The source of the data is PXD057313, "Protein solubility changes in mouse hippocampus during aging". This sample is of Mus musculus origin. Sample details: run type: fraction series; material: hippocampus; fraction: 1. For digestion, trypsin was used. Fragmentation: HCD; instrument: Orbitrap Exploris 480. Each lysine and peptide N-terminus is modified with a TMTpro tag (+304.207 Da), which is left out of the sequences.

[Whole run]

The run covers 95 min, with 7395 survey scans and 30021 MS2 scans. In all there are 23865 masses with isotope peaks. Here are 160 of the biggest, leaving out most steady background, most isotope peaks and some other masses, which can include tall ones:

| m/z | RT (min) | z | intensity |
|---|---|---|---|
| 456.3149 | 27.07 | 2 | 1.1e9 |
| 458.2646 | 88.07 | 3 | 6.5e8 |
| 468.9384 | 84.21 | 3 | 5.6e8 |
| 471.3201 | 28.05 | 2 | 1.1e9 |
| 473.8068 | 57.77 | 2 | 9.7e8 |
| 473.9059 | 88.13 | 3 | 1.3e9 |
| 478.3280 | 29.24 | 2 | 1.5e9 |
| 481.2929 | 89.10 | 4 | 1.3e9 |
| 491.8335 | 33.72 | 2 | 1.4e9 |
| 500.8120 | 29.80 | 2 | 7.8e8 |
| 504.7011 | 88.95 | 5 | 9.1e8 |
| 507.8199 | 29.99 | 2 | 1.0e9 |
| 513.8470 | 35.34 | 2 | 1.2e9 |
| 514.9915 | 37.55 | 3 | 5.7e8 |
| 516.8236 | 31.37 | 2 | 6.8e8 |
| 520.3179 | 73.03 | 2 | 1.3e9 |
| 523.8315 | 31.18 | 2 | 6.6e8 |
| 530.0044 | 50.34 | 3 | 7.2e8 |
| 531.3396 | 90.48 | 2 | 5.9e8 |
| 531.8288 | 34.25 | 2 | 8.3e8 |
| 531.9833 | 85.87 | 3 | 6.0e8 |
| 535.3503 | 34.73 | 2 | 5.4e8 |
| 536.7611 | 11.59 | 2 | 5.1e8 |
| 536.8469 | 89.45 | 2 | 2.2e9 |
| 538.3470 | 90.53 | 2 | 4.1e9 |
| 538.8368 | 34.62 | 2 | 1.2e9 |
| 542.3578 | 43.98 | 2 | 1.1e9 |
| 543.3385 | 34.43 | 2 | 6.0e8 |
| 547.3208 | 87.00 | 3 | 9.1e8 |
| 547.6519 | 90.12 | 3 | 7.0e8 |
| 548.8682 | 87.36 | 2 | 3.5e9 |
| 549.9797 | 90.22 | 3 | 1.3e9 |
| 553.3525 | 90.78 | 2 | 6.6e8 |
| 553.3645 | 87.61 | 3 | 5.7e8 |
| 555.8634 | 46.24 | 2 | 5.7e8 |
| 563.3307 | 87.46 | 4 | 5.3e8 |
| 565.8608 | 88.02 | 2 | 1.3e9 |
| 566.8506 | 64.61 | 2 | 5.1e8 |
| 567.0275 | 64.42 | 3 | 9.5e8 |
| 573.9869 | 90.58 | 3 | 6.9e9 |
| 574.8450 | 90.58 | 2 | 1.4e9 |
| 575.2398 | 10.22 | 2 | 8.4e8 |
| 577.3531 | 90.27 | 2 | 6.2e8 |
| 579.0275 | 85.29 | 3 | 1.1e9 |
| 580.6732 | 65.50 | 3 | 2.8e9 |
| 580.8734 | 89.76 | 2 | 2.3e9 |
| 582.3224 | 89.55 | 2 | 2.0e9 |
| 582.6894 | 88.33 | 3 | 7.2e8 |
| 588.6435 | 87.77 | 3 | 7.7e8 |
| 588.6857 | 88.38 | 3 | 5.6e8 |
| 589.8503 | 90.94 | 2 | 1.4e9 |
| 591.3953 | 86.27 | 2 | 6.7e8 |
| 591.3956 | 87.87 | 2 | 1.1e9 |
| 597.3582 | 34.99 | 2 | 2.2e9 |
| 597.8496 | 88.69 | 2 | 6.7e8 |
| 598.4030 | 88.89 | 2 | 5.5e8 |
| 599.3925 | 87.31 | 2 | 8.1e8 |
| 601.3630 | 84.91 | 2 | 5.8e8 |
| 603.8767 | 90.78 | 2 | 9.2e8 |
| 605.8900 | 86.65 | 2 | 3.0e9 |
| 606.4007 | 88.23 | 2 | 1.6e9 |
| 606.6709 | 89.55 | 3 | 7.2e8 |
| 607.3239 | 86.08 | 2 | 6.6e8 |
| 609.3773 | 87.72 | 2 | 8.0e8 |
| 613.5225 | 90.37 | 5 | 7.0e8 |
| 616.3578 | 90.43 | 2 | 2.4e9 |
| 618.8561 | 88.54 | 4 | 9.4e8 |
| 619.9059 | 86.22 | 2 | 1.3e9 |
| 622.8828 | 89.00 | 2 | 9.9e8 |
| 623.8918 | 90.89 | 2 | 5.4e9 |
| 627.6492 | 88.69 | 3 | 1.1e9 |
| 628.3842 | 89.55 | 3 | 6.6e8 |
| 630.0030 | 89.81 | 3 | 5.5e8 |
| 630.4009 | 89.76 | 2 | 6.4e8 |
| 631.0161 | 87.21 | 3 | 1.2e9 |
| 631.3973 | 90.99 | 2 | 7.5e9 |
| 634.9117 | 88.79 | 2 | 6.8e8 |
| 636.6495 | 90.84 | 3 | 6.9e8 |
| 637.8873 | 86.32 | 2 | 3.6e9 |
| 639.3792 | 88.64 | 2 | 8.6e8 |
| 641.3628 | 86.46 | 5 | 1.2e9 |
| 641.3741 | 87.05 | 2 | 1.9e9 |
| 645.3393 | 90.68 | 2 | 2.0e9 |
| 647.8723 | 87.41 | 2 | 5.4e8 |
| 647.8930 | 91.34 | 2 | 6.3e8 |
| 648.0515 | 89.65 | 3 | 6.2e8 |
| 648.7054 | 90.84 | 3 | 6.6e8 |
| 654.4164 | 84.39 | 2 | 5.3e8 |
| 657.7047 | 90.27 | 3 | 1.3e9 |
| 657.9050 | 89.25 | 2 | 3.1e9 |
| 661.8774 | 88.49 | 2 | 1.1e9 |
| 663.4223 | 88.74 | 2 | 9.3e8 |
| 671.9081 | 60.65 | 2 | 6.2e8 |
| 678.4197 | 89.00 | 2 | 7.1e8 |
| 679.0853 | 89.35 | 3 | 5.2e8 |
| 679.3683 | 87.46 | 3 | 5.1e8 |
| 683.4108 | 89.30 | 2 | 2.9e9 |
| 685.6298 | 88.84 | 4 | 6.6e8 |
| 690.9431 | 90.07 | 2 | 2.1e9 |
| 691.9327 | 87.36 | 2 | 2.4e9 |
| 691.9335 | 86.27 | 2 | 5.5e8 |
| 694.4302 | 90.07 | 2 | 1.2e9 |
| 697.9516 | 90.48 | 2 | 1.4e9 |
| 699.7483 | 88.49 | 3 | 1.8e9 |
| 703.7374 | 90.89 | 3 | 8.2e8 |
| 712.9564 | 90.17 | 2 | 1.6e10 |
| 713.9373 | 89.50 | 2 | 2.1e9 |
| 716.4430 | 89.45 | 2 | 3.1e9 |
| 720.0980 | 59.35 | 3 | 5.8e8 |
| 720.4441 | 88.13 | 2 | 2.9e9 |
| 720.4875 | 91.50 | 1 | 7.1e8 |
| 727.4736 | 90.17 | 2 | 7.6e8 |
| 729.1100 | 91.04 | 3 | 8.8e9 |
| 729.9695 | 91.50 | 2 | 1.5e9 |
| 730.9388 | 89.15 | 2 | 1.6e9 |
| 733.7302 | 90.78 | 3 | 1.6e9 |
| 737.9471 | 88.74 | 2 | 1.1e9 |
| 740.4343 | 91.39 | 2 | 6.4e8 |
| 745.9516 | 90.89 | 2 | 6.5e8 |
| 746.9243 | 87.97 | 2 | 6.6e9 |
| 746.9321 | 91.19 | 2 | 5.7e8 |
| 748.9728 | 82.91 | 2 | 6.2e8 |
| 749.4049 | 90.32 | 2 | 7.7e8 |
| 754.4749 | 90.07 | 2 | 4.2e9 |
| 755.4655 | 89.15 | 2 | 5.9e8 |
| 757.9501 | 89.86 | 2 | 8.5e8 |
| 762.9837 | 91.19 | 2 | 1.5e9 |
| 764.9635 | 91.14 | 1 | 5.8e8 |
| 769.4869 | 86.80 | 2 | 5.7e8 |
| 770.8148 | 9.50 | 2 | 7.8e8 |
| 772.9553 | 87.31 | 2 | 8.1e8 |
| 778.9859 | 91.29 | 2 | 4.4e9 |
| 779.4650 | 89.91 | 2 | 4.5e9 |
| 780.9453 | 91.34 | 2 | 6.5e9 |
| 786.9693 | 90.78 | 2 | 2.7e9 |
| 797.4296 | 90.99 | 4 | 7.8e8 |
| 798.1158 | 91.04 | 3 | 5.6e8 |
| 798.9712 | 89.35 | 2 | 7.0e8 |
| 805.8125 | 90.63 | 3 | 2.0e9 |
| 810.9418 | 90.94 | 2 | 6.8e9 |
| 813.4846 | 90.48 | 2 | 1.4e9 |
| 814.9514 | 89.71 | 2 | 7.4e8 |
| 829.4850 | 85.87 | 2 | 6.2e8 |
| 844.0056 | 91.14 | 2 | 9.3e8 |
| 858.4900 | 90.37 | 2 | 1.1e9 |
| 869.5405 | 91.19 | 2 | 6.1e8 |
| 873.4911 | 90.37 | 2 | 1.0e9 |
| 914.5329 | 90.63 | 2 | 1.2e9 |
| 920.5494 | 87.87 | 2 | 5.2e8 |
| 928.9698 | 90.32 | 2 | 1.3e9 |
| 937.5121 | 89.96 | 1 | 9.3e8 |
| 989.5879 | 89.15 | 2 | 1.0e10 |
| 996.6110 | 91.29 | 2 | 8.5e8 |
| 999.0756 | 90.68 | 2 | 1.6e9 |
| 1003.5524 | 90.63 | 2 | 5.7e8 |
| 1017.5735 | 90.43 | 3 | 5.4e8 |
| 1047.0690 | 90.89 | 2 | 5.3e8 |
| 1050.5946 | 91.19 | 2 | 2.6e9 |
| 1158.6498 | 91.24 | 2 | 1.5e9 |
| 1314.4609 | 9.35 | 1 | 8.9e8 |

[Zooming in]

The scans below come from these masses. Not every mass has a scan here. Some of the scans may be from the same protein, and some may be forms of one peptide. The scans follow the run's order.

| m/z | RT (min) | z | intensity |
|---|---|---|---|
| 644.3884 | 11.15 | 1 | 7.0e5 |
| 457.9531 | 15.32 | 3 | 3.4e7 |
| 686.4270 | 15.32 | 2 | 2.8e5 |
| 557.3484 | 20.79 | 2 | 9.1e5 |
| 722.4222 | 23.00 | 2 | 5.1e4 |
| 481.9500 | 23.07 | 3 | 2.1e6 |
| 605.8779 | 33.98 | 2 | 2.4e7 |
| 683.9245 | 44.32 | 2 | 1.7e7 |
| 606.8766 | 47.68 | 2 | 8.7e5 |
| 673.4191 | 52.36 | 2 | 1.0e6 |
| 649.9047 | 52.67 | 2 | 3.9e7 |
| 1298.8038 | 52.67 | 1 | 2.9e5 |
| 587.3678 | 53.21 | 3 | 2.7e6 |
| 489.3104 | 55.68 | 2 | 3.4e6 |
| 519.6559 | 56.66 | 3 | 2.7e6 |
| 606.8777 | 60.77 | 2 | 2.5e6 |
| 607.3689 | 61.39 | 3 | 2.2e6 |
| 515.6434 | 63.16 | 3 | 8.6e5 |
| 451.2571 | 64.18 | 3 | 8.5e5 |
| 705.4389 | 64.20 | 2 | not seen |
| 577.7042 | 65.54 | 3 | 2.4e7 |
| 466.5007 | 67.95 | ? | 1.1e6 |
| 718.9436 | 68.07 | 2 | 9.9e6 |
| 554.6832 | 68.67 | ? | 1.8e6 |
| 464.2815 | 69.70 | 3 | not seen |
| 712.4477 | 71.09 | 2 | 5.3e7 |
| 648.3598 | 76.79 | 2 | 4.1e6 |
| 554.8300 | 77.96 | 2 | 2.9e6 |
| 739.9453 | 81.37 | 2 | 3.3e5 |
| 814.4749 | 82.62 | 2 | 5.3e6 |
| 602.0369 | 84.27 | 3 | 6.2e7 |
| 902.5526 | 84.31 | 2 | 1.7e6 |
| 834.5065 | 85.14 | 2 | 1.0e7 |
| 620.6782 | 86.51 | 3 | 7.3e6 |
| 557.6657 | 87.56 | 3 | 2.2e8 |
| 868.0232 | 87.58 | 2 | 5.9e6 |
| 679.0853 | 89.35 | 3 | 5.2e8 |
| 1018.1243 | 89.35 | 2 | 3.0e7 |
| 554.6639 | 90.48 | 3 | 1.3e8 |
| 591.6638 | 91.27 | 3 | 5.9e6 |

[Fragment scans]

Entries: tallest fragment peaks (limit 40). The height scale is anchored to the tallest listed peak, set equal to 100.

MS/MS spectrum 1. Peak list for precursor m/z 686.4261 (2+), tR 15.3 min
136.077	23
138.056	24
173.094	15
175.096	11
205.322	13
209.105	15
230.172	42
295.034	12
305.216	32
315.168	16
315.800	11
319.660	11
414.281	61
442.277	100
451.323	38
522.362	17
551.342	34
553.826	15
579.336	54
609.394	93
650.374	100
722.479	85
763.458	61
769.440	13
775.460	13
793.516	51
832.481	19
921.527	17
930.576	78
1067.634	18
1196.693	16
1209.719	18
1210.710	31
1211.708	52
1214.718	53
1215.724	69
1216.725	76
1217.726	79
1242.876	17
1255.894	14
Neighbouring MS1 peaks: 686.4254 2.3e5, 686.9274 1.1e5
Peak identities: y1+ (451.32) | y2+ (522.36) | y3+ (609.39) | y4+ (722.48) | y5+ (793.52) | y6+ (930.58) | b1+ (442.28) | b2+ (579.34) | b3+ (650.37) | b4+ (763.46) | b6+ (921.53) | b5-H2O+ (832.48) | a1+ (414.28) | a2+ (551.34) | HA internal (209.11) | tag ion (305.22)
Putative IDs: {"HHAISAK": "confident"}

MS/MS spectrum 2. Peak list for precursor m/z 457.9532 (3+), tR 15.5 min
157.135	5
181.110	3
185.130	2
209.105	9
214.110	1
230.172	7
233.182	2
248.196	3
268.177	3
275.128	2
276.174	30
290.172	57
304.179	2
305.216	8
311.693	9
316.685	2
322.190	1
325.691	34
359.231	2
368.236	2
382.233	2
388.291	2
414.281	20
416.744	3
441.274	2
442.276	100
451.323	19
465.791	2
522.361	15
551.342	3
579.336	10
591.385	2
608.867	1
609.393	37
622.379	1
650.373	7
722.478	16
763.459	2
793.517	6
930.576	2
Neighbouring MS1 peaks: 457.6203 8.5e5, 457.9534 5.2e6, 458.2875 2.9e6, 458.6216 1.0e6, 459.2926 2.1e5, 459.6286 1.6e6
The same neutral mass as scan 1, at another charge and at about the same time. Shared peaks include scan 1's b3+, b4+, y1+, y2+, y3+, y4+, y5+ and y6+.
Peak identities: y1+ (451.32) | y2+ (522.36) | y3+ (609.39) | y4+ (722.48) | y5+ (793.52) | y6+ (930.58) | y6++ (465.79) | b1+ (442.28) | b2+ (579.34) | b2++ (290.17) | b3+ (650.37) | b3++ (325.69) | b4+ (763.46) | b4++ (382.23) | y3-H2O+ (591.39) | b3-H2O++ (316.69) | b5-H2O++ (416.74) | a1+ (414.28) | a2+ (551.34) | a3+ (622.38) | AI-CO internal (157.14) | HA-CO internal (181.11) | AI internal (185.13) | HA internal (209.11) | HAI internal (322.19) | tag ion (305.22)
Putative IDs: {"HHAISAK": "confident"}

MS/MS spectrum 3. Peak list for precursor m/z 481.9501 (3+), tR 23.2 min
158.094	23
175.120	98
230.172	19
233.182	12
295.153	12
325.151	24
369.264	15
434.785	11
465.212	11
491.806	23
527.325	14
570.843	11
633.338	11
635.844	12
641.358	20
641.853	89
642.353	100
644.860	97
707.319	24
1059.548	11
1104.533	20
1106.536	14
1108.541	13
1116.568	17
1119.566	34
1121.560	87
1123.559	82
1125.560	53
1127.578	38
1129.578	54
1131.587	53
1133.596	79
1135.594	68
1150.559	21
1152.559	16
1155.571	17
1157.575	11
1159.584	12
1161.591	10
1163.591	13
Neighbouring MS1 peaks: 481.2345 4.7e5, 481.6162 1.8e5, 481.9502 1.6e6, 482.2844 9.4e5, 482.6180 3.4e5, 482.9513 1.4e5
Peak identities: y1+ (175.12) | y6+ (707.32) | b1++ (369.26) | b2++ (434.79) | b3++ (491.81) | b4++ (527.33) | b5++ (570.84) | y1-NH3+ (158.09)
Putative IDs: {"KMNASER": "confident"}

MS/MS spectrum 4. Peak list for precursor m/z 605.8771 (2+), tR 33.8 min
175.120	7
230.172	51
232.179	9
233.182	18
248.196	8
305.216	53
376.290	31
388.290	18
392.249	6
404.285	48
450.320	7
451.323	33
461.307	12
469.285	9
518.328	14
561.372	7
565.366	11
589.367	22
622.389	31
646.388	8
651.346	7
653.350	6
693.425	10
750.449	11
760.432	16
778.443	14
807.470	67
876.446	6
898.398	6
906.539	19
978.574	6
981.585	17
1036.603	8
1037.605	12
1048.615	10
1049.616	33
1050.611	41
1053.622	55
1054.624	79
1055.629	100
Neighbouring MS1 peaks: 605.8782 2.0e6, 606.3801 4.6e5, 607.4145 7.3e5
Peak identities: y1+ (451.32) | y2+ (565.37) | y3+ (622.39) | y4+ (693.43) | y5+ (750.45) | y6+ (807.47) | b1+ (404.29) | b2+ (461.31) | b3+ (518.33) | b4+ (589.37) | b5+ (646.39) | b6+ (760.43) | a1+ (376.29) | a4+ (561.37) | tag ion (305.22)
Putative IDs: {"VGGAGNK": "confident"}

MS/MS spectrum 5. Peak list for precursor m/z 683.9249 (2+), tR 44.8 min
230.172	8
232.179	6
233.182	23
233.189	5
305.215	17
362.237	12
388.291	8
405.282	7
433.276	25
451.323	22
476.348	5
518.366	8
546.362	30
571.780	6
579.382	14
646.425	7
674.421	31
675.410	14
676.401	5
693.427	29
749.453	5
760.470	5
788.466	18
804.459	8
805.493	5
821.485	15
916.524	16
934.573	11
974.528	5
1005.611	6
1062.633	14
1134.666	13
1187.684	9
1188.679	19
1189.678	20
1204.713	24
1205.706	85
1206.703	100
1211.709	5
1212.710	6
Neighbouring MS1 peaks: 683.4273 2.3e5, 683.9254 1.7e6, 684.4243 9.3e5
Peak identities: y1+ (451.32) | y2+ (579.38) | y3+ (693.43) | y4+ (821.49) | y5+ (934.57) | y6+ (1005.61) | b1+ (362.24) | b2+ (433.28) | b3+ (546.36) | b4+ (674.42) | b5+ (788.47) | b6+ (916.52) | y3-NH3+ (676.40) | y4-NH3+ (804.46) | a2+ (405.28) | a3+ (518.37) | a4+ (646.43) | a5+ (760.47) | p-NH3++ (675.41) | tag ion (305.22)
Putative IDs: {"GALQNQK": "confident"}

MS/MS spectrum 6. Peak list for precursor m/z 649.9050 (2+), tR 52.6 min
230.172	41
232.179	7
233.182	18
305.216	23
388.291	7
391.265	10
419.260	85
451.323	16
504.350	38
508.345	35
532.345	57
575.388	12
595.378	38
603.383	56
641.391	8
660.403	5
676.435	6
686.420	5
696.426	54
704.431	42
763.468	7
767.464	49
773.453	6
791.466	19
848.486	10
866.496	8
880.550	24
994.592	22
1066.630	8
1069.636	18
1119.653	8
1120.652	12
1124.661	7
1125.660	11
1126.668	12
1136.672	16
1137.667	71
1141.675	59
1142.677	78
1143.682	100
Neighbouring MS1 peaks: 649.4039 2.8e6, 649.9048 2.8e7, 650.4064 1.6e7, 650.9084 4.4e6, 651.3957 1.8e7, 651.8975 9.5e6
Peak identities: y1+ (451.32) | y2+ (508.35) | y3+ (595.38) | y4+ (696.43) | y5+ (767.46) | y6+ (880.55) | b1+ (419.26) | b2+ (532.35) | b3+ (603.38) | b4+ (704.43) | b5+ (791.47) | b6+ (848.49) | b4-H2O+ (686.42) | b5-H2O+ (773.45) | a1+ (391.27) | a2+ (504.35) | a3+ (575.39) | a4+ (676.44) | a5+ (763.47) | p-NH3++ (641.39) | tag ion (305.22)
Putative IDs: {"NIATSGK": "confident"}

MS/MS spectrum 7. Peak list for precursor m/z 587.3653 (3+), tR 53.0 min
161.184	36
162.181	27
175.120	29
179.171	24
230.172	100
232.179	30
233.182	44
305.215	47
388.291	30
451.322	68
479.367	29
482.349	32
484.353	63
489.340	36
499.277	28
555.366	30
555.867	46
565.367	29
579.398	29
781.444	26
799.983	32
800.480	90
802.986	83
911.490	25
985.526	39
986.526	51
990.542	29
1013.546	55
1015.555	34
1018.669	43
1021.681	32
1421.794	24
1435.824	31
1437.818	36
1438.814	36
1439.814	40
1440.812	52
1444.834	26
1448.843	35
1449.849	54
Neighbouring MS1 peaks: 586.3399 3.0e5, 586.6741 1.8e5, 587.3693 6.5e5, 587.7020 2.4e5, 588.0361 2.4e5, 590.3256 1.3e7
Peak identities: y1+ (451.32) | y2+ (565.37) | y4+ (781.44) | tag ion (305.22)
Putative IDs: {"KIESENK": "likely"}

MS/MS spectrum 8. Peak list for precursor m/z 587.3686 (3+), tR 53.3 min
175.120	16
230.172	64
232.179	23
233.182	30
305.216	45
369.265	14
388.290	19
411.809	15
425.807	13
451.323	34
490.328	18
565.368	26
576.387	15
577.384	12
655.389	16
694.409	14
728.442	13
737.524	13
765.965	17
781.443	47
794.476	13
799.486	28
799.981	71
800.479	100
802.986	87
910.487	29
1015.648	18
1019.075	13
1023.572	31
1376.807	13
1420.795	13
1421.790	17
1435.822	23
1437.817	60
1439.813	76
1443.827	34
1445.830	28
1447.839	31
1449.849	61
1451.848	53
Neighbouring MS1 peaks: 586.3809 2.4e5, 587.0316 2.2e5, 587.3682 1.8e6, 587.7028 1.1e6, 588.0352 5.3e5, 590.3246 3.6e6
Peak identities: y1+ (451.32) | y2+ (565.37) | y3+ (694.41) | y4+ (781.44) | y5+ (910.49) | y6+ (1023.57) | b1+ (737.52) | b1++ (369.27) | b2++ (425.81) | b3++ (490.33) | b6++ (655.39) | tag ion (305.22)
Putative IDs: {"KIESENK": "confident"}

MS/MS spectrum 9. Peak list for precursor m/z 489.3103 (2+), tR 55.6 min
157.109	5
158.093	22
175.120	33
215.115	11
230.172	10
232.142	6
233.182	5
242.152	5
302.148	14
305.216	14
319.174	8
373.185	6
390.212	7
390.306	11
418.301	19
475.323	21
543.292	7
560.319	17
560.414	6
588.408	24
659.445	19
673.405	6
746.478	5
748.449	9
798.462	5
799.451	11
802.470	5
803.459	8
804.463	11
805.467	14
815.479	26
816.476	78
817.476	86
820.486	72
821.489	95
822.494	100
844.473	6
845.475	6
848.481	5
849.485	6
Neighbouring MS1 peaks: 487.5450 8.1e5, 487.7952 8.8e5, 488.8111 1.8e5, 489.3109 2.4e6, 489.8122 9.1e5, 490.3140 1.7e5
Peak identities: y1+ (175.12) | y2+ (232.14) | y3+ (319.17) | y4+ (390.21) | y6+ (560.32) | b1+ (418.30) | b2+ (475.32) | b3+ (588.41) | b4+ (659.45) | b5+ (746.48) | y1-H2O+ (157.11) | y1-NH3+ (158.09) | y2-NH3+ (215.12) | y3-NH3+ (302.15) | y4-NH3+ (373.19) | y6-NH3+ (543.29) | a1+ (390.31) | a3+ (560.41) | GIA internal (242.15) | tag ion (305.22)
Putative IDs: {"LGIASGR": "likely", "LGLASGR": "unlikely"}
The I/L forms fit the peaks equally well.

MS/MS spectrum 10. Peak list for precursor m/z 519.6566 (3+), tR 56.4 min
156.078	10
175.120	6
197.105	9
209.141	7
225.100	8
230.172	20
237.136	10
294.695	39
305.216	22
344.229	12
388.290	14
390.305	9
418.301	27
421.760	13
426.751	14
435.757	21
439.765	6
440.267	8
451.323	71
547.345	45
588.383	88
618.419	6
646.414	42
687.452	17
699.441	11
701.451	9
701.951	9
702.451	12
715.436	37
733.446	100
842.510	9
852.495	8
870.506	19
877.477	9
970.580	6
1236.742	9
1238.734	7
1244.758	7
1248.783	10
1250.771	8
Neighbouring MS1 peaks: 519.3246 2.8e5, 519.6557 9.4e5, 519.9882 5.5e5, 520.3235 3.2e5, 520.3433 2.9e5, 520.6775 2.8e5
Peak identities: y1+ (451.32) | y2+ (588.38) | y2++ (294.70) | y3+ (687.45) | y3++ (344.23) | b1+ (418.30) | b2+ (547.35) | b3+ (646.41) | b4+ (733.45) | b5+ (870.51) | b5++ (435.76) | b4-H2O+ (715.44) | b5-H2O+ (852.50) | b5-H2O++ (426.75) | a1+ (390.31) | a3+ (618.42) | a5+ (842.51) | SH-CO internal (197.11) | HV-CO internal (209.14) | SH internal (225.10) | HV internal (237.14) | tag ion (305.22)
Putative IDs: {"LEVSHVHK": "confident"}

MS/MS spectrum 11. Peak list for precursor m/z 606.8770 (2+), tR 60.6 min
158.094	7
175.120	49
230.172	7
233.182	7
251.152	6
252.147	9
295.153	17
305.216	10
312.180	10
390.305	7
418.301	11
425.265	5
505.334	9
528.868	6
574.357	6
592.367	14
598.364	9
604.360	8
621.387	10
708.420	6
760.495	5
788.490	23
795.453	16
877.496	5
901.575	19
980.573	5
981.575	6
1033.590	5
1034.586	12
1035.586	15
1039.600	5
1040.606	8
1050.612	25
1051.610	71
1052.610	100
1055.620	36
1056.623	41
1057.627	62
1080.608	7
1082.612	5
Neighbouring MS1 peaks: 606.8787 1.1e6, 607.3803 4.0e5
Peak identities: y1+ (175.12) | y2+ (312.18) | y3+ (425.27) | y5+ (621.39) | y6+ (708.42) | y7+ (795.45) | b1+ (418.30) | b2+ (505.33) | b3+ (592.37) | b5+ (788.49) | b6+ (901.58) | y1-NH3+ (158.09) | y2-NH3+ (295.15) | y5-NH3+ (604.36) | b3-H2O+ (574.36) | a1+ (390.31) | a5+ (760.50) | p-NH3++ (598.36) | tag ion (305.22)
Putative IDs: {"LSSPVLHR": "confident"}

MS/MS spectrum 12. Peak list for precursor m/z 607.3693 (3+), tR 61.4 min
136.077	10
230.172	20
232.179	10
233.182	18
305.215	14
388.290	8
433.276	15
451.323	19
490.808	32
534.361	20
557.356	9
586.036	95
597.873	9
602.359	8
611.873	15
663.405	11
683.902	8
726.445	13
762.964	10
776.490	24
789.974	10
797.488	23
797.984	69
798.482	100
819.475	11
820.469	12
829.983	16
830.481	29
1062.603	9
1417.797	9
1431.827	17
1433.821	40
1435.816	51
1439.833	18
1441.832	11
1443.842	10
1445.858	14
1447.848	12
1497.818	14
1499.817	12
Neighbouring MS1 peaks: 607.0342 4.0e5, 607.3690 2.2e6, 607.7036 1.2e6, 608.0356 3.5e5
Peak identities: y1+ (451.32) | b1+ (433.28) | b3++ (490.81) | b5++ (611.87) | y2-CH4SO+ (534.36) | tag ion (305.22)
Putative IDs: {"QKDLEM[+15.9949]K": "probable"}

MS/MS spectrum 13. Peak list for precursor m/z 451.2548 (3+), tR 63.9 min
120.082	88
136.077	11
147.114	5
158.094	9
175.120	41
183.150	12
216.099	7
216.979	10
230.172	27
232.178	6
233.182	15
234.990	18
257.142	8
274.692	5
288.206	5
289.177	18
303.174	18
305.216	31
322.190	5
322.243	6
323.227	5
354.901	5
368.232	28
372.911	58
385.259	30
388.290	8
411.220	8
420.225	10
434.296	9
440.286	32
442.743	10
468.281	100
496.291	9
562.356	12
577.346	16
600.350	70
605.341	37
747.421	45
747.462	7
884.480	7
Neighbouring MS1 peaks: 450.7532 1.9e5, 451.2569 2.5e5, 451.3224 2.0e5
Peak identities: y1+ (175.12) | y2+ (288.21) | y3+ (385.26) | y5+ (600.35) | y6+ (747.42) | y7+ (884.48) | y7++ (442.74) | b1+ (468.28) | b2+ (605.34) | b2++ (303.17) | b4++ (420.23) | y1-NH3+ (158.09) | y3-NH3+ (368.23) | y4-NH3+ (496.29) | b4-H2O++ (411.22) | a1+ (440.29) | a2+ (577.35) | SQ internal (216.10) | Imm-F (120.08) | Imm-Y (136.08) | tag ion (305.22)
Putative IDs: {"YHFSQPIR": "confident"}

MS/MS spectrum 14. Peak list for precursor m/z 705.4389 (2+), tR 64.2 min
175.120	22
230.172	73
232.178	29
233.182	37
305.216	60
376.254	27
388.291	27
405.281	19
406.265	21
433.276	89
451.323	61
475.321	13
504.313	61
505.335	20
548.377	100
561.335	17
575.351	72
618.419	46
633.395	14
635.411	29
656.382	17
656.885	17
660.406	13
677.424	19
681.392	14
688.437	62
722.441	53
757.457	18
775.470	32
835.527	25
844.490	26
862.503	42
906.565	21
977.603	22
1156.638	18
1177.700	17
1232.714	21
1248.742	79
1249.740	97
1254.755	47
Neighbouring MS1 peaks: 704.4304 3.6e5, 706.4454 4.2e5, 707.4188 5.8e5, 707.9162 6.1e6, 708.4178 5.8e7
Peak identities: y1+ (451.32) | y2+ (548.38) | y3+ (635.41) | y4+ (722.44) | y5+ (835.53) | y6+ (906.57) | y7+ (977.60) | b1+ (433.28) | b2+ (504.31) | b3+ (575.35) | b4+ (688.44) | b5+ (775.47) | b6+ (862.50) | b5-H2O+ (757.46) | b6-H2O+ (844.49) | a1+ (405.28) | tag ion (305.22)
Putative IDs: {"QAALSSPK": "confident"}

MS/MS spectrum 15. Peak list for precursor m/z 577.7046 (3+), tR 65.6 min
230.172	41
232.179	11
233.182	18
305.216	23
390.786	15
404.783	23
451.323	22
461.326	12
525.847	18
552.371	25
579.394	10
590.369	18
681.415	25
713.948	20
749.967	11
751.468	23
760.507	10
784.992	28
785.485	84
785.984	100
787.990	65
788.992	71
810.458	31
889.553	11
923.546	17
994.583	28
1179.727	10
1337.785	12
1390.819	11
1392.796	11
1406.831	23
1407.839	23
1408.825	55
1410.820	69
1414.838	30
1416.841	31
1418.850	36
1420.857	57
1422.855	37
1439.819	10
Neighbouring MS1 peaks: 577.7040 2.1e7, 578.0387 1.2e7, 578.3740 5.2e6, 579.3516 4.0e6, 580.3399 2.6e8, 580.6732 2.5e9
Peak identities: y1+ (451.32) | y2+ (552.37) | y3+ (681.42) | y4+ (810.46) | y5+ (923.55) | y6+ (994.58) | b2++ (404.78) | b3++ (461.33) | b4++ (525.85) | b5+ (1179.73) | b5++ (590.37) | tag ion (305.22)
Putative IDs: {"KALEETK": "confident"}

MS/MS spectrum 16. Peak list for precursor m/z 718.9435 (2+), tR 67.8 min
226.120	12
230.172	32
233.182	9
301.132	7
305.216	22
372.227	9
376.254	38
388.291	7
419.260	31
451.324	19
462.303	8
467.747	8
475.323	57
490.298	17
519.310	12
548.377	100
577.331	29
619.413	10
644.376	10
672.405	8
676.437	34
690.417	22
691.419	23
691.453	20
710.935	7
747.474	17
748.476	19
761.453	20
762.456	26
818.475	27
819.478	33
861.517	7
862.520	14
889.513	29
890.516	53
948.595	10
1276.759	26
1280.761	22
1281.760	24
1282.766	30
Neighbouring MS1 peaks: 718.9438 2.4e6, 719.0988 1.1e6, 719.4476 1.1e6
Peak identities: y1+ (451.32) | y2+ (548.38) | y3+ (619.41) | y4+ (676.44) | y5+ (747.47) | b1+ (419.26) | b2+ (490.30) | b3+ (577.33) | b4+ (690.42) | b5+ (761.45) | b6+ (818.48) | b7+ (889.51) | b4-H2O+ (672.41) | a2+ (462.30) | a7+ (861.52) | GAP internal (226.12) | tag ion (305.22)
Putative IDs: {"NASLAGAPK": "confident"}

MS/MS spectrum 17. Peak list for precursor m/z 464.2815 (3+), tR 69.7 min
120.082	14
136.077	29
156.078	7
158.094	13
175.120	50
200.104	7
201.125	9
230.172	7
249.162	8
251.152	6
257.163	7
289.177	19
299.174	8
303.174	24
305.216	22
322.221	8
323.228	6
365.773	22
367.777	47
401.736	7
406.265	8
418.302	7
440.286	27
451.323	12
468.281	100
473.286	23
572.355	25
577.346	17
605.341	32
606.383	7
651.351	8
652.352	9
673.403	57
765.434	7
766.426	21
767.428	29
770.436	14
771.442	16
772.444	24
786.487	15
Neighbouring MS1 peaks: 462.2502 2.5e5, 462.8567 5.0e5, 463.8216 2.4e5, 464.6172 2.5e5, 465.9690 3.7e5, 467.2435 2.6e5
Peak identities: y1+ (175.12) | y4+ (473.29) | y5+ (572.36) | y6+ (673.40) | y7+ (786.49) | b1+ (468.28) | b2+ (605.34) | b2++ (303.17) | y1-NH3+ (158.09) | y2-NH3+ (257.16) | a1+ (440.29) | a2+ (577.35) | AQ internal (200.10) | TV internal (201.13) | HL internal (251.15) | VAQ internal (299.17) | Imm-Y (136.08) | tag ion (305.22)
Putative IDs: {"YHLTVAQVR": "confident"}

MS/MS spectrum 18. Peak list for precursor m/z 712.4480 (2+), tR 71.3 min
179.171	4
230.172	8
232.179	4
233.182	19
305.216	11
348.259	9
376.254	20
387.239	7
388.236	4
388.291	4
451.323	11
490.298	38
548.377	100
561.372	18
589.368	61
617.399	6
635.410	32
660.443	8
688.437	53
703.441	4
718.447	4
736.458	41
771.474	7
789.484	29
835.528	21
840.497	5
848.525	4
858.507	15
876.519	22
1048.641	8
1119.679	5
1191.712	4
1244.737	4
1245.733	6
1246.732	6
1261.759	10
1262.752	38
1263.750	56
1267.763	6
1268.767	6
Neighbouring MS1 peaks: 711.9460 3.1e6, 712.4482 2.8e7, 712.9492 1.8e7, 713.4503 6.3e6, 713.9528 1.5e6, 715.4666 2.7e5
Peak identities: y1+ (451.32) | y2+ (548.38) | y3+ (635.41) | y4+ (736.46) | y5+ (835.53) | y7+ (1048.64) | b1+ (376.25) | b2+ (490.30) | b3+ (589.37) | b4+ (688.44) | b5+ (789.48) | b6+ (876.52) | y3-H2O+ (617.40) | y4-H2O+ (718.45) | b5-H2O+ (771.47) | b6-H2O+ (858.51) | a1+ (348.26) | a3+ (561.37) | a4+ (660.44) | a6+ (848.53) | p-H2O++ (703.44) | tag ion (305.22)
Putative IDs: {"ANVVTSPK": "confident"}

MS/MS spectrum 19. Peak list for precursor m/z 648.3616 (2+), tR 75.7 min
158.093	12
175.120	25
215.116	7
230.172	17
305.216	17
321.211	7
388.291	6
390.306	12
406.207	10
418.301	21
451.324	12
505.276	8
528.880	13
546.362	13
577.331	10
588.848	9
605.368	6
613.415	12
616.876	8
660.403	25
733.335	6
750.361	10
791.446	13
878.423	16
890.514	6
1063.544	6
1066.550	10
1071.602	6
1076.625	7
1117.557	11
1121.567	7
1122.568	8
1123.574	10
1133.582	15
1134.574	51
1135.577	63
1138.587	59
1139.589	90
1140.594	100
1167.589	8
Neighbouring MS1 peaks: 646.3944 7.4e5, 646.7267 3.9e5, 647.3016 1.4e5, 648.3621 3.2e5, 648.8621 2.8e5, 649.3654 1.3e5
Peak identities: y1+ (175.12) | y4+ (406.21) | y5+ (505.28) | y7+ (750.36) | y8+ (878.42) | b1+ (418.30) | b2+ (546.36) | b3+ (660.40) | b4+ (791.45) | b5+ (890.51) | y1-NH3+ (158.09) | y2-NH3+ (215.12) | y7-NH3+ (733.34) | a1+ (390.31) | tag ion (305.22)
Putative IDs: {"IQNMVSSGR": "confident"}

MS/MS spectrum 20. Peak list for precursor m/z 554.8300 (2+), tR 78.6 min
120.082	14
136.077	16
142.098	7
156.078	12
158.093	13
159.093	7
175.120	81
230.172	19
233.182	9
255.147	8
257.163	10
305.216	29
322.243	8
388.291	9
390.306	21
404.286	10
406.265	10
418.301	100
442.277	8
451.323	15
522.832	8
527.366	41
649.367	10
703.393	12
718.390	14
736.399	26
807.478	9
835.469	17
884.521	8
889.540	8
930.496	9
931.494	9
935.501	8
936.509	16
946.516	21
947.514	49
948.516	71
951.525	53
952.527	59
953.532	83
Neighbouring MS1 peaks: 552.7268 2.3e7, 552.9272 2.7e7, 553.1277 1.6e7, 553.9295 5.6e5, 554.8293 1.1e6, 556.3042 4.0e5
Peak identities: y1+ (175.12) | y6+ (703.39) | b1+ (406.27) | b3+ (649.37) | b4+ (736.40) | b5+ (835.47) | y1-NH3+ (158.09) | y2-NH3+ (257.16) | y4-H2O+ (442.28) | b4-H2O+ (718.39) | a5+ (807.48) | Imm-W (159.09) | tag ion (305.22)
Putative IDs: {"TWGSVVR": "confident"}

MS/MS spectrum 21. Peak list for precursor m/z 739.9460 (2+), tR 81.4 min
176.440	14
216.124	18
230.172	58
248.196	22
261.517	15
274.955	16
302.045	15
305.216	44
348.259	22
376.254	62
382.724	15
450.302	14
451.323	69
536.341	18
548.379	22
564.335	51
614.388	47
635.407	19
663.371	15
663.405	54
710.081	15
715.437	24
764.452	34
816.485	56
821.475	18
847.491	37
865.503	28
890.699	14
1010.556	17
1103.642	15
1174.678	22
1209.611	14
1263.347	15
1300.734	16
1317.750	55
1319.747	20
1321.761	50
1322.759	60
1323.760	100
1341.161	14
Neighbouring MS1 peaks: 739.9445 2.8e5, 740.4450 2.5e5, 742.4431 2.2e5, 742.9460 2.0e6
Peak identities: y1+ (451.32) | y2+ (614.39) | y3+ (715.44) | y4+ (816.49) | y7+ (1103.64) | b1+ (376.25) | b3+ (564.34) | b4+ (663.41) | b5+ (764.45) | b6+ (865.50) | b6-H2O+ (847.49) | b7-H2O+ (1010.56) | a1+ (348.26) | a3+ (536.34) | a4+ (635.41) | tag ion (305.22)
Putative IDs: {"ATSVTTYK": "confident"}

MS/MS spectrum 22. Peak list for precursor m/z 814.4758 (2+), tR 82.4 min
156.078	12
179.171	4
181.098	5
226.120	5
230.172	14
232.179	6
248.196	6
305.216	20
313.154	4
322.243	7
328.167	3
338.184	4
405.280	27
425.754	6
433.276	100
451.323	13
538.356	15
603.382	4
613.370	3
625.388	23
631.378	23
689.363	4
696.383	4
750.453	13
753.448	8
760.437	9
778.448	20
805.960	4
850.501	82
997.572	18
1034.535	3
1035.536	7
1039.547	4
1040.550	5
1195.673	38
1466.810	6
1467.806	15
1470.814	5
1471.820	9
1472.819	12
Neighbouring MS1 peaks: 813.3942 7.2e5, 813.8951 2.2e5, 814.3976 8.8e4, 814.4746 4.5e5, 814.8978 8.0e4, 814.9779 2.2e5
Peak identities: y1+ (451.32) | y2+ (538.36) | y3+ (625.39) | y4+ (753.45) | y5+ (850.50) | y5++ (425.75) | y6+ (997.57) | y8+ (1195.67) | b1+ (433.28) | b3+ (631.38) | b4+ (778.45) | b3-H2O+ (613.37) | b4-H2O+ (760.44) | a1+ (405.28) | a3+ (603.38) | a4+ (750.45) | p-NH3++ (805.96) | PQ internal (226.12) | PQS internal (313.15) | tag ion (305.22)
Putative IDs: {"QPTFPQSSK": "confident"}

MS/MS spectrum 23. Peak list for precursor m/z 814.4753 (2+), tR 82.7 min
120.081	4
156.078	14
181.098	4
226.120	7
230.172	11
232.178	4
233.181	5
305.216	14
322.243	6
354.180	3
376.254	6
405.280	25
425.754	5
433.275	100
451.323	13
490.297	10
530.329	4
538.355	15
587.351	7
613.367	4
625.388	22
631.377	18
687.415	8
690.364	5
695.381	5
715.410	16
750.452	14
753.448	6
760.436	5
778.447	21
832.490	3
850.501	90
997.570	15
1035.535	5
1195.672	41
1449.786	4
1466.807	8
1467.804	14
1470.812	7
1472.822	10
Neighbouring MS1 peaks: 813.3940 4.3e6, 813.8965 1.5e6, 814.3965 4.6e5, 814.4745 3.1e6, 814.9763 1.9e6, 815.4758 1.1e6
Same precursor as scan 22 and at about the same time. Shared peaks include that scan's y1+, y2+, y3+, y4+, y5+, y5++, y6+ and y8+.
Peak identities: y1+ (451.32) | y2+ (538.36) | y3+ (625.39) | y4+ (753.45) | y5+ (850.50) | y5++ (425.75) | y6+ (997.57) | y8+ (1195.67) | b1+ (433.28) | b2+ (530.33) | b3+ (631.38) | b4+ (778.45) | y5-H2O+ (832.49) | b3-H2O+ (613.37) | b4-H2O+ (760.44) | a1+ (405.28) | a4+ (750.45) | PQ internal (226.12) | Imm-F (120.08) | tag ion (305.22)
Putative IDs: {"QPTFPQSSK": "confident"}

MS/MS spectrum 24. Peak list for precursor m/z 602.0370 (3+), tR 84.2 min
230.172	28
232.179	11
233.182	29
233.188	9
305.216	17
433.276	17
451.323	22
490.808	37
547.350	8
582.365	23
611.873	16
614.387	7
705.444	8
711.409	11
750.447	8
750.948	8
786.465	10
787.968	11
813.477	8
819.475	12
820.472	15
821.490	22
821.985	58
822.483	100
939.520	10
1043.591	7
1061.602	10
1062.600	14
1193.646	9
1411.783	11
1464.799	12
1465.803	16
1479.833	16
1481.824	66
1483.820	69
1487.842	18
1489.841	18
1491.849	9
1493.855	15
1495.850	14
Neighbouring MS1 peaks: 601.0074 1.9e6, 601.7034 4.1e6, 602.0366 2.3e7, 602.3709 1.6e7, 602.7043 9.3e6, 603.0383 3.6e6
Against scan 12, this peptide measures about 16.00 Da lighter. Shared peaks include that scan's b1+, b3++, b5++ and y1+.
Peak identities: y1+ (451.32) | y2+ (582.37) | y3+ (711.41) | y5+ (939.52) | b1+ (433.28) | b3++ (490.81) | b4++ (547.35) | b5++ (611.87) | tag ion (305.22)
Putative IDs: {"QKDLEMK": "confident"}

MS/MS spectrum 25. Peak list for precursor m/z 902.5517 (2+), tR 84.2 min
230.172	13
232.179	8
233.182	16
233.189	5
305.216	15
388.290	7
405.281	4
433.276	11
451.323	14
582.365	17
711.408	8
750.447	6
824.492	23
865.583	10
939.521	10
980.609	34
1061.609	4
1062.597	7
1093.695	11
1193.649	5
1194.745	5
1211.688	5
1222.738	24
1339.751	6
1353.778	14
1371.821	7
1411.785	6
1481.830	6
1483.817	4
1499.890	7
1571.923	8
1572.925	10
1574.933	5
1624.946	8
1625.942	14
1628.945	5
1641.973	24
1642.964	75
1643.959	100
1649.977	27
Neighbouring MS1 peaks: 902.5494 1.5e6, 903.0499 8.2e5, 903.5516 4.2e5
The same neutral mass as scan 24, in a different charge state and at about the same time. Recurring here: that scan's b1+, y1+, y2+, y3+ and y5+.
Peak identities: y1+ (451.32) | y2+ (582.37) | y3+ (711.41) | y4+ (824.49) | y5+ (939.52) | y6+ (1371.82) | b1+ (433.28) | b2+ (865.58) | b3+ (980.61) | b4+ (1093.70) | b5+ (1222.74) | b6+ (1353.78) | a1+ (405.28) | a5+ (1194.75) | tag ion (305.22)
Putative IDs: {"QKDLEMK": "confident"}

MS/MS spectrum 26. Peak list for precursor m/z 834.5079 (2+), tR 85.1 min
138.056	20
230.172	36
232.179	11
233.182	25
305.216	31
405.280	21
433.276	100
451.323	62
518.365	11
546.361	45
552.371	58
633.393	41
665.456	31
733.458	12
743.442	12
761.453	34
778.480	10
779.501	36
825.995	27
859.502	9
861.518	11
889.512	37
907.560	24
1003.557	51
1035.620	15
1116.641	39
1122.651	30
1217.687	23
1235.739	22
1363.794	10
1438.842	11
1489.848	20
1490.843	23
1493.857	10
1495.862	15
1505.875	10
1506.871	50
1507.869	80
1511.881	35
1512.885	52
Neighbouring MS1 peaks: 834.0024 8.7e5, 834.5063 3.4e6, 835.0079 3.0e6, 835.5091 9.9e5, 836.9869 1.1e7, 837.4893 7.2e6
Peak identities: y1+ (451.32) | y2+ (552.37) | y3+ (665.46) | y4+ (779.50) | y5+ (907.56) | y6+ (1035.62) | y7+ (1122.65) | y8+ (1235.74) | b1+ (433.28) | b2+ (546.36) | b3+ (633.39) | b4+ (761.45) | b5+ (889.51) | b6+ (1003.56) | b7+ (1116.64) | b8+ (1217.69) | b4-H2O+ (743.44) | a1+ (405.28) | a2+ (518.37) | a4+ (733.46) | a5+ (861.52) | p-NH3++ (826.00) | tag ion (305.22)
Putative IDs: {"QLSQQNLTK": "confident"}

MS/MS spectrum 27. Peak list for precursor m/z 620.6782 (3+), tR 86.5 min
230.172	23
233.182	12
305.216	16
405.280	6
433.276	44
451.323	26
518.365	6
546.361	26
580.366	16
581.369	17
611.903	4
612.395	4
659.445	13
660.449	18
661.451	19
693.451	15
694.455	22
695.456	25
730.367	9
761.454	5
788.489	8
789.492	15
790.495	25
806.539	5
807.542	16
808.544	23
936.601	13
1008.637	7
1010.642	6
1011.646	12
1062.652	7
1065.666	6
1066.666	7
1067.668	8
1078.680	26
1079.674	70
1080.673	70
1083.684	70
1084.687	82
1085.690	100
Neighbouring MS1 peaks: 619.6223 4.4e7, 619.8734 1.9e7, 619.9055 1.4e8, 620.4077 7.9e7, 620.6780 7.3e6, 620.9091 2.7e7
Peak identities: y6+ (730.37) | b2+ (546.36) | b5+ (761.45) | a2+ (518.37) | tag ion (305.22)
Putative IDs: {"LQGSALQQPFHSSR": "possible"}

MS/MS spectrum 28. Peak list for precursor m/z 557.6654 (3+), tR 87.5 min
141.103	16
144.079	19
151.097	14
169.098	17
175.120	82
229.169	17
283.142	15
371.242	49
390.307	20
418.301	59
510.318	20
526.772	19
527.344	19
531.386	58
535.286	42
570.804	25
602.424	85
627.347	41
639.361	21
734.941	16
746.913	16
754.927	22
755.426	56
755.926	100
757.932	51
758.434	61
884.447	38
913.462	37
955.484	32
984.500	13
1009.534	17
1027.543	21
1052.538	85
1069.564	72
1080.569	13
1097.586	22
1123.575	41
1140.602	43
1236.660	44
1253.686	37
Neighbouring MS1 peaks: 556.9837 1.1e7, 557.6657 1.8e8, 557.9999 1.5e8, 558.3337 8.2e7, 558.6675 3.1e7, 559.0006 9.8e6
Peak identities: y1+ (175.12) | y3+ (371.24) | y4+ (527.34) | y9+ (1069.56) | y9++ (535.29) | y10+ (1140.60) | y10++ (570.80) | y11+ (1253.69) | y11++ (627.35) | b1+ (418.30) | b2+ (531.39) | b3+ (602.42) | y4-NH3+ (510.32) | y5-NH3+ (639.36) | y7-NH3+ (884.45) | y8-NH3+ (955.48) | y9-NH3+ (1052.54) | y9-NH3++ (526.77) | y10-NH3+ (1123.58) | y11-NH3+ (1236.66) | a1+ (390.31) | AP-CO internal (141.10) | AP internal (169.10) | PAN internal (283.14)
Putative IDs: {"IIAPANMERPVR": "confident"}

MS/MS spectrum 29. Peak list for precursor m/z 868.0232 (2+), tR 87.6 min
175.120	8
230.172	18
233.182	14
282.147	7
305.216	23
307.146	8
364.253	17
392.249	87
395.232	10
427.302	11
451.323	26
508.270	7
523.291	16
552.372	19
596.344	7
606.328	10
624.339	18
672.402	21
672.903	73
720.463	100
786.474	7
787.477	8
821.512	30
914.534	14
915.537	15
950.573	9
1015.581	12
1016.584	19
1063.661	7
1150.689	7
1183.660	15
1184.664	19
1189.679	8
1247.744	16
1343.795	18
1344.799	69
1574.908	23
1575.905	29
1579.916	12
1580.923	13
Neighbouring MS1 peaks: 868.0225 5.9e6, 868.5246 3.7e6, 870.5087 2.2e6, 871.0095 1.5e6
Peak identities: y1+ (451.32) | y2+ (552.37) | y4+ (720.46) | y5+ (821.51) | y10+ (1343.80) | y10++ (672.40) | b1+ (392.25) | b5+ (786.47) | b6+ (914.53) | b7+ (1015.58) | a1+ (364.25) | PPS internal (282.15) | PPSL internal (395.23) | PPSLQ internal (523.29) | PPSLQT internal (624.34) | tag ion (305.22) | b6+ isotope (915.54)
Putative IDs: {"SPPSLQTPATK": "confident"}

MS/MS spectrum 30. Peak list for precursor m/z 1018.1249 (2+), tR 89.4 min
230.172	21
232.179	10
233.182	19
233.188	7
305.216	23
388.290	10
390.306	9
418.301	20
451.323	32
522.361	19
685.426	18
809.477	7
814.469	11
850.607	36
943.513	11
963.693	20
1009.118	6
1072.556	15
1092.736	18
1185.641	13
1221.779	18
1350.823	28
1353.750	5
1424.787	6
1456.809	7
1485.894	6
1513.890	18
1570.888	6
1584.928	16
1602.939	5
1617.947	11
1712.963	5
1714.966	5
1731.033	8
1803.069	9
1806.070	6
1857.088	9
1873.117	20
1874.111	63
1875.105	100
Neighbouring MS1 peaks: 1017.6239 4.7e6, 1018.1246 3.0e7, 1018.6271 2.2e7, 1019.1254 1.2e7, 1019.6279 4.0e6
Peak identities: y1+ (451.32) | y2+ (522.36) | y3+ (685.43) | y4+ (814.47) | y5+ (943.51) | y6+ (1072.56) | y7+ (1185.64) | y8+ (1617.95) | y8++ (809.48) | b1+ (418.30) | b2+ (850.61) | b3+ (963.69) | b4+ (1092.74) | b5+ (1221.78) | b6+ (1350.82) | b7+ (1513.89) | b8+ (1584.93) | a1+ (390.31) | a7+ (1485.89) | p-H2O++ (1009.12) | tag ion (305.22)
Putative IDs: {"IKIEEEYAK": "confident"}

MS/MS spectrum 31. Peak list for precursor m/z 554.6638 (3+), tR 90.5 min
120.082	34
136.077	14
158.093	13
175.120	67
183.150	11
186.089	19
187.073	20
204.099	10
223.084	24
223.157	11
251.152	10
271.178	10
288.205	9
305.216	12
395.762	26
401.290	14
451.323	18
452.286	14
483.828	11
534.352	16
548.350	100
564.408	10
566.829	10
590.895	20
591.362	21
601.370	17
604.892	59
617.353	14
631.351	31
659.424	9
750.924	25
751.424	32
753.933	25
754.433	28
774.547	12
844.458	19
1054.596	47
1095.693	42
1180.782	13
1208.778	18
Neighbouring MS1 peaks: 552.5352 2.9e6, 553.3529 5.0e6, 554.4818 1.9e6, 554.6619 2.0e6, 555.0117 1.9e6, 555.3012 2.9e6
Peak identities: y1+ (175.12) | y2+ (288.21) | y3+ (401.29) | y5+ (601.37) | y7+ (844.46) | y9+ (1054.60) | b1+ (452.29) | b7++ (566.83) | b8++ (631.35) | y1-NH3+ (158.09) | y2-NH3+ (271.18) | b2-NH3+ (591.36) | Imm-F (120.08) | tag ion (305.22)
Putative IDs: {"FRPLNEAEILR": "confident"}

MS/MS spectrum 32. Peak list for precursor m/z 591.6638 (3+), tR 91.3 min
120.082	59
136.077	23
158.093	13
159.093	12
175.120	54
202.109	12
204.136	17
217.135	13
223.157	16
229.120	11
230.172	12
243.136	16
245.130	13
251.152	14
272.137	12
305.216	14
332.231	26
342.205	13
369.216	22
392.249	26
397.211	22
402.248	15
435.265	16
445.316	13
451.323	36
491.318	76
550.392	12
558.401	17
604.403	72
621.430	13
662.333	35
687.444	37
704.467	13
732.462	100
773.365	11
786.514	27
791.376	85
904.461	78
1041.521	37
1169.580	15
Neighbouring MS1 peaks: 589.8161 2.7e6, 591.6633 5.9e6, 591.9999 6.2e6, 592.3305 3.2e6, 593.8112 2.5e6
Peak identities: y1+ (175.12) | y3+ (402.25) | y5+ (662.33) | y6+ (791.38) | y7+ (904.46) | y8+ (1041.52) | y9+ (1169.58) | b1+ (392.25) | b2+ (491.32) | b3+ (604.40) | b4+ (732.46) | b5++ (435.27) | y1-NH3+ (158.09) | y2-NH3+ (272.14) | y6-H2O+ (773.37) | a4+ (704.47) | HL-CO internal (223.16) | LE internal (243.14) | HL internal (251.15) | tag ion (305.22)
Putative IDs: {"SVLQHLEMELNR": "confident"}

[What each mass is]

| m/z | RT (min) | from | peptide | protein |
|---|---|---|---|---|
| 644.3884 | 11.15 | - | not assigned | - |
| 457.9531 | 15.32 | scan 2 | HHAISAK | Canx |
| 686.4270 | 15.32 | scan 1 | HHAISAK | Canx |
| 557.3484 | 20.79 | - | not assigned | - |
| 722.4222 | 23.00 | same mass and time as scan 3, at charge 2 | KMNASER | Kif5c |
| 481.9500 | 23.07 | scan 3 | KMNASER | Kif5c |
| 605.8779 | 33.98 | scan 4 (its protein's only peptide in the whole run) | VGGAGNK | Bpnt1 (rests on one peptide) |
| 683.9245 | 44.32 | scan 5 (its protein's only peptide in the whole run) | GALQNQK | Grin1 (rests on one peptide) |
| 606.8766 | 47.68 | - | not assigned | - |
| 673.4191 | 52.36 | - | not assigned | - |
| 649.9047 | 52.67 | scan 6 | NIATSGK | Pygm |
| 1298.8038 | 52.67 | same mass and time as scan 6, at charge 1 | NIATSGK | Pygm |
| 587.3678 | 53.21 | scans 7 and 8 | KIESENK | Apc |
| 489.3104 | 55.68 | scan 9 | LGIASGR (I or L uncertain) | Folh1 (or a close relative) |
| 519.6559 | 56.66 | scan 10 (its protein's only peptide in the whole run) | LEVSHVHK | Rogdi (rests on one peptide) |
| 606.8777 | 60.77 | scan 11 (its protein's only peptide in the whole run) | LSSPVLHR | Dbn1 (rests on one peptide) |
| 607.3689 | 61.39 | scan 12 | QKDLEM[+15.9949]K | Gas7 |
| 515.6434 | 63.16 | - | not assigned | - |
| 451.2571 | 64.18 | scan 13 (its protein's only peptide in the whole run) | YHFSQPIR | Tmem178a (rests on one peptide) |
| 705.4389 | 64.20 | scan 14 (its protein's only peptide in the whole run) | QAALSSPK | Spty2d1 (rests on one peptide) |
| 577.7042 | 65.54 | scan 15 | KALEETK | Abi1 |
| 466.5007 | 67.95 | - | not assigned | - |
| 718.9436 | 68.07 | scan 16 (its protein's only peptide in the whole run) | NASLAGAPK | Pdk2 (rests on one peptide) |
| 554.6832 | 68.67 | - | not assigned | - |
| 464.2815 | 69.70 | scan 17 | YHLTVAQVR | Folh1 |
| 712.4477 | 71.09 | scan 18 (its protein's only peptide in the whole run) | ANVVTSPK | Camk2d (or a close relative) (rests on one peptide) |
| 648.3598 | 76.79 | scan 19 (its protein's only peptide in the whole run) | IQNMVSSGR | Mthfd1l (rests on one peptide) |
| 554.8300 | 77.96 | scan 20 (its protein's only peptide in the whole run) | TWGSVVR | Zc3hc1 (rests on one peptide) |
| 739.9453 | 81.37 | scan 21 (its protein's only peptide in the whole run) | ATSVTTYK | Mttp (rests on one peptide) |
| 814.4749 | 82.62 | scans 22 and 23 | QPTFPQSSK | Apc |
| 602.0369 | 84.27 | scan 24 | QKDLEMK | Gas7 |
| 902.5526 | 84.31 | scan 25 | QKDLEMK | Gas7 |
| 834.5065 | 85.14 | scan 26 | QLSQQNLTK | Apc |
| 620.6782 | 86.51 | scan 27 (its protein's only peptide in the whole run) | LQGSALQQPFHSSR (uncertain) | Ccdc22, if the peptide is right (rests on one peptide) |
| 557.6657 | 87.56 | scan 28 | IIAPANMERPVR | Abi1 |
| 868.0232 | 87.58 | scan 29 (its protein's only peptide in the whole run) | SPPSLQTPATK | Mta3 (rests on one peptide) |
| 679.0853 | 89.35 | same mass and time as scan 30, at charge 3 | IKIEEEYAK | Gas7 |
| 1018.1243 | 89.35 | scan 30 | IKIEEEYAK | Gas7 |
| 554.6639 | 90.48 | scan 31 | FRPLNEAEILR | Kif5c |
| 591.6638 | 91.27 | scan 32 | SVLQHLEMELNR | Kif5c |

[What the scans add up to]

- Scans 3, 31 and 32: 3 peptides of Kinesin heavy chain isoform 5C (Kif5c, P28738). These scans cover residues 15-25, 358-369 and 617-623 of its 956 residues.
- Scans 8, 22, 23 and 26: 3 peptides of Adenomatous polyposis coli protein (Apc, Q61315). These scans cover residues 1928-1936, 2180-2186 and 2372-2380 of its 2845 residues. Scan 7 may belong here too.
- Scans 9 and 17: 2 peptides of Glutamate carboxypeptidase 2 (Folh1, O35409). These scans cover residues 530-536 and 574-582 of its 752 residues. 1 of the peptides could also come from a close relative.
- Scans 12, 24, 25 and 30: 2 peptides of Growth arrest-specific protein 7 (Gas7, Q60780). These scans cover residues 190-198 and 292-298 of its 421 residues.
- Scans 15 and 28: 2 peptides of Abl interactor 1 (Abi1, Q8CBW3). These scans cover residues 45-51 and 124-135 of its 481 residues.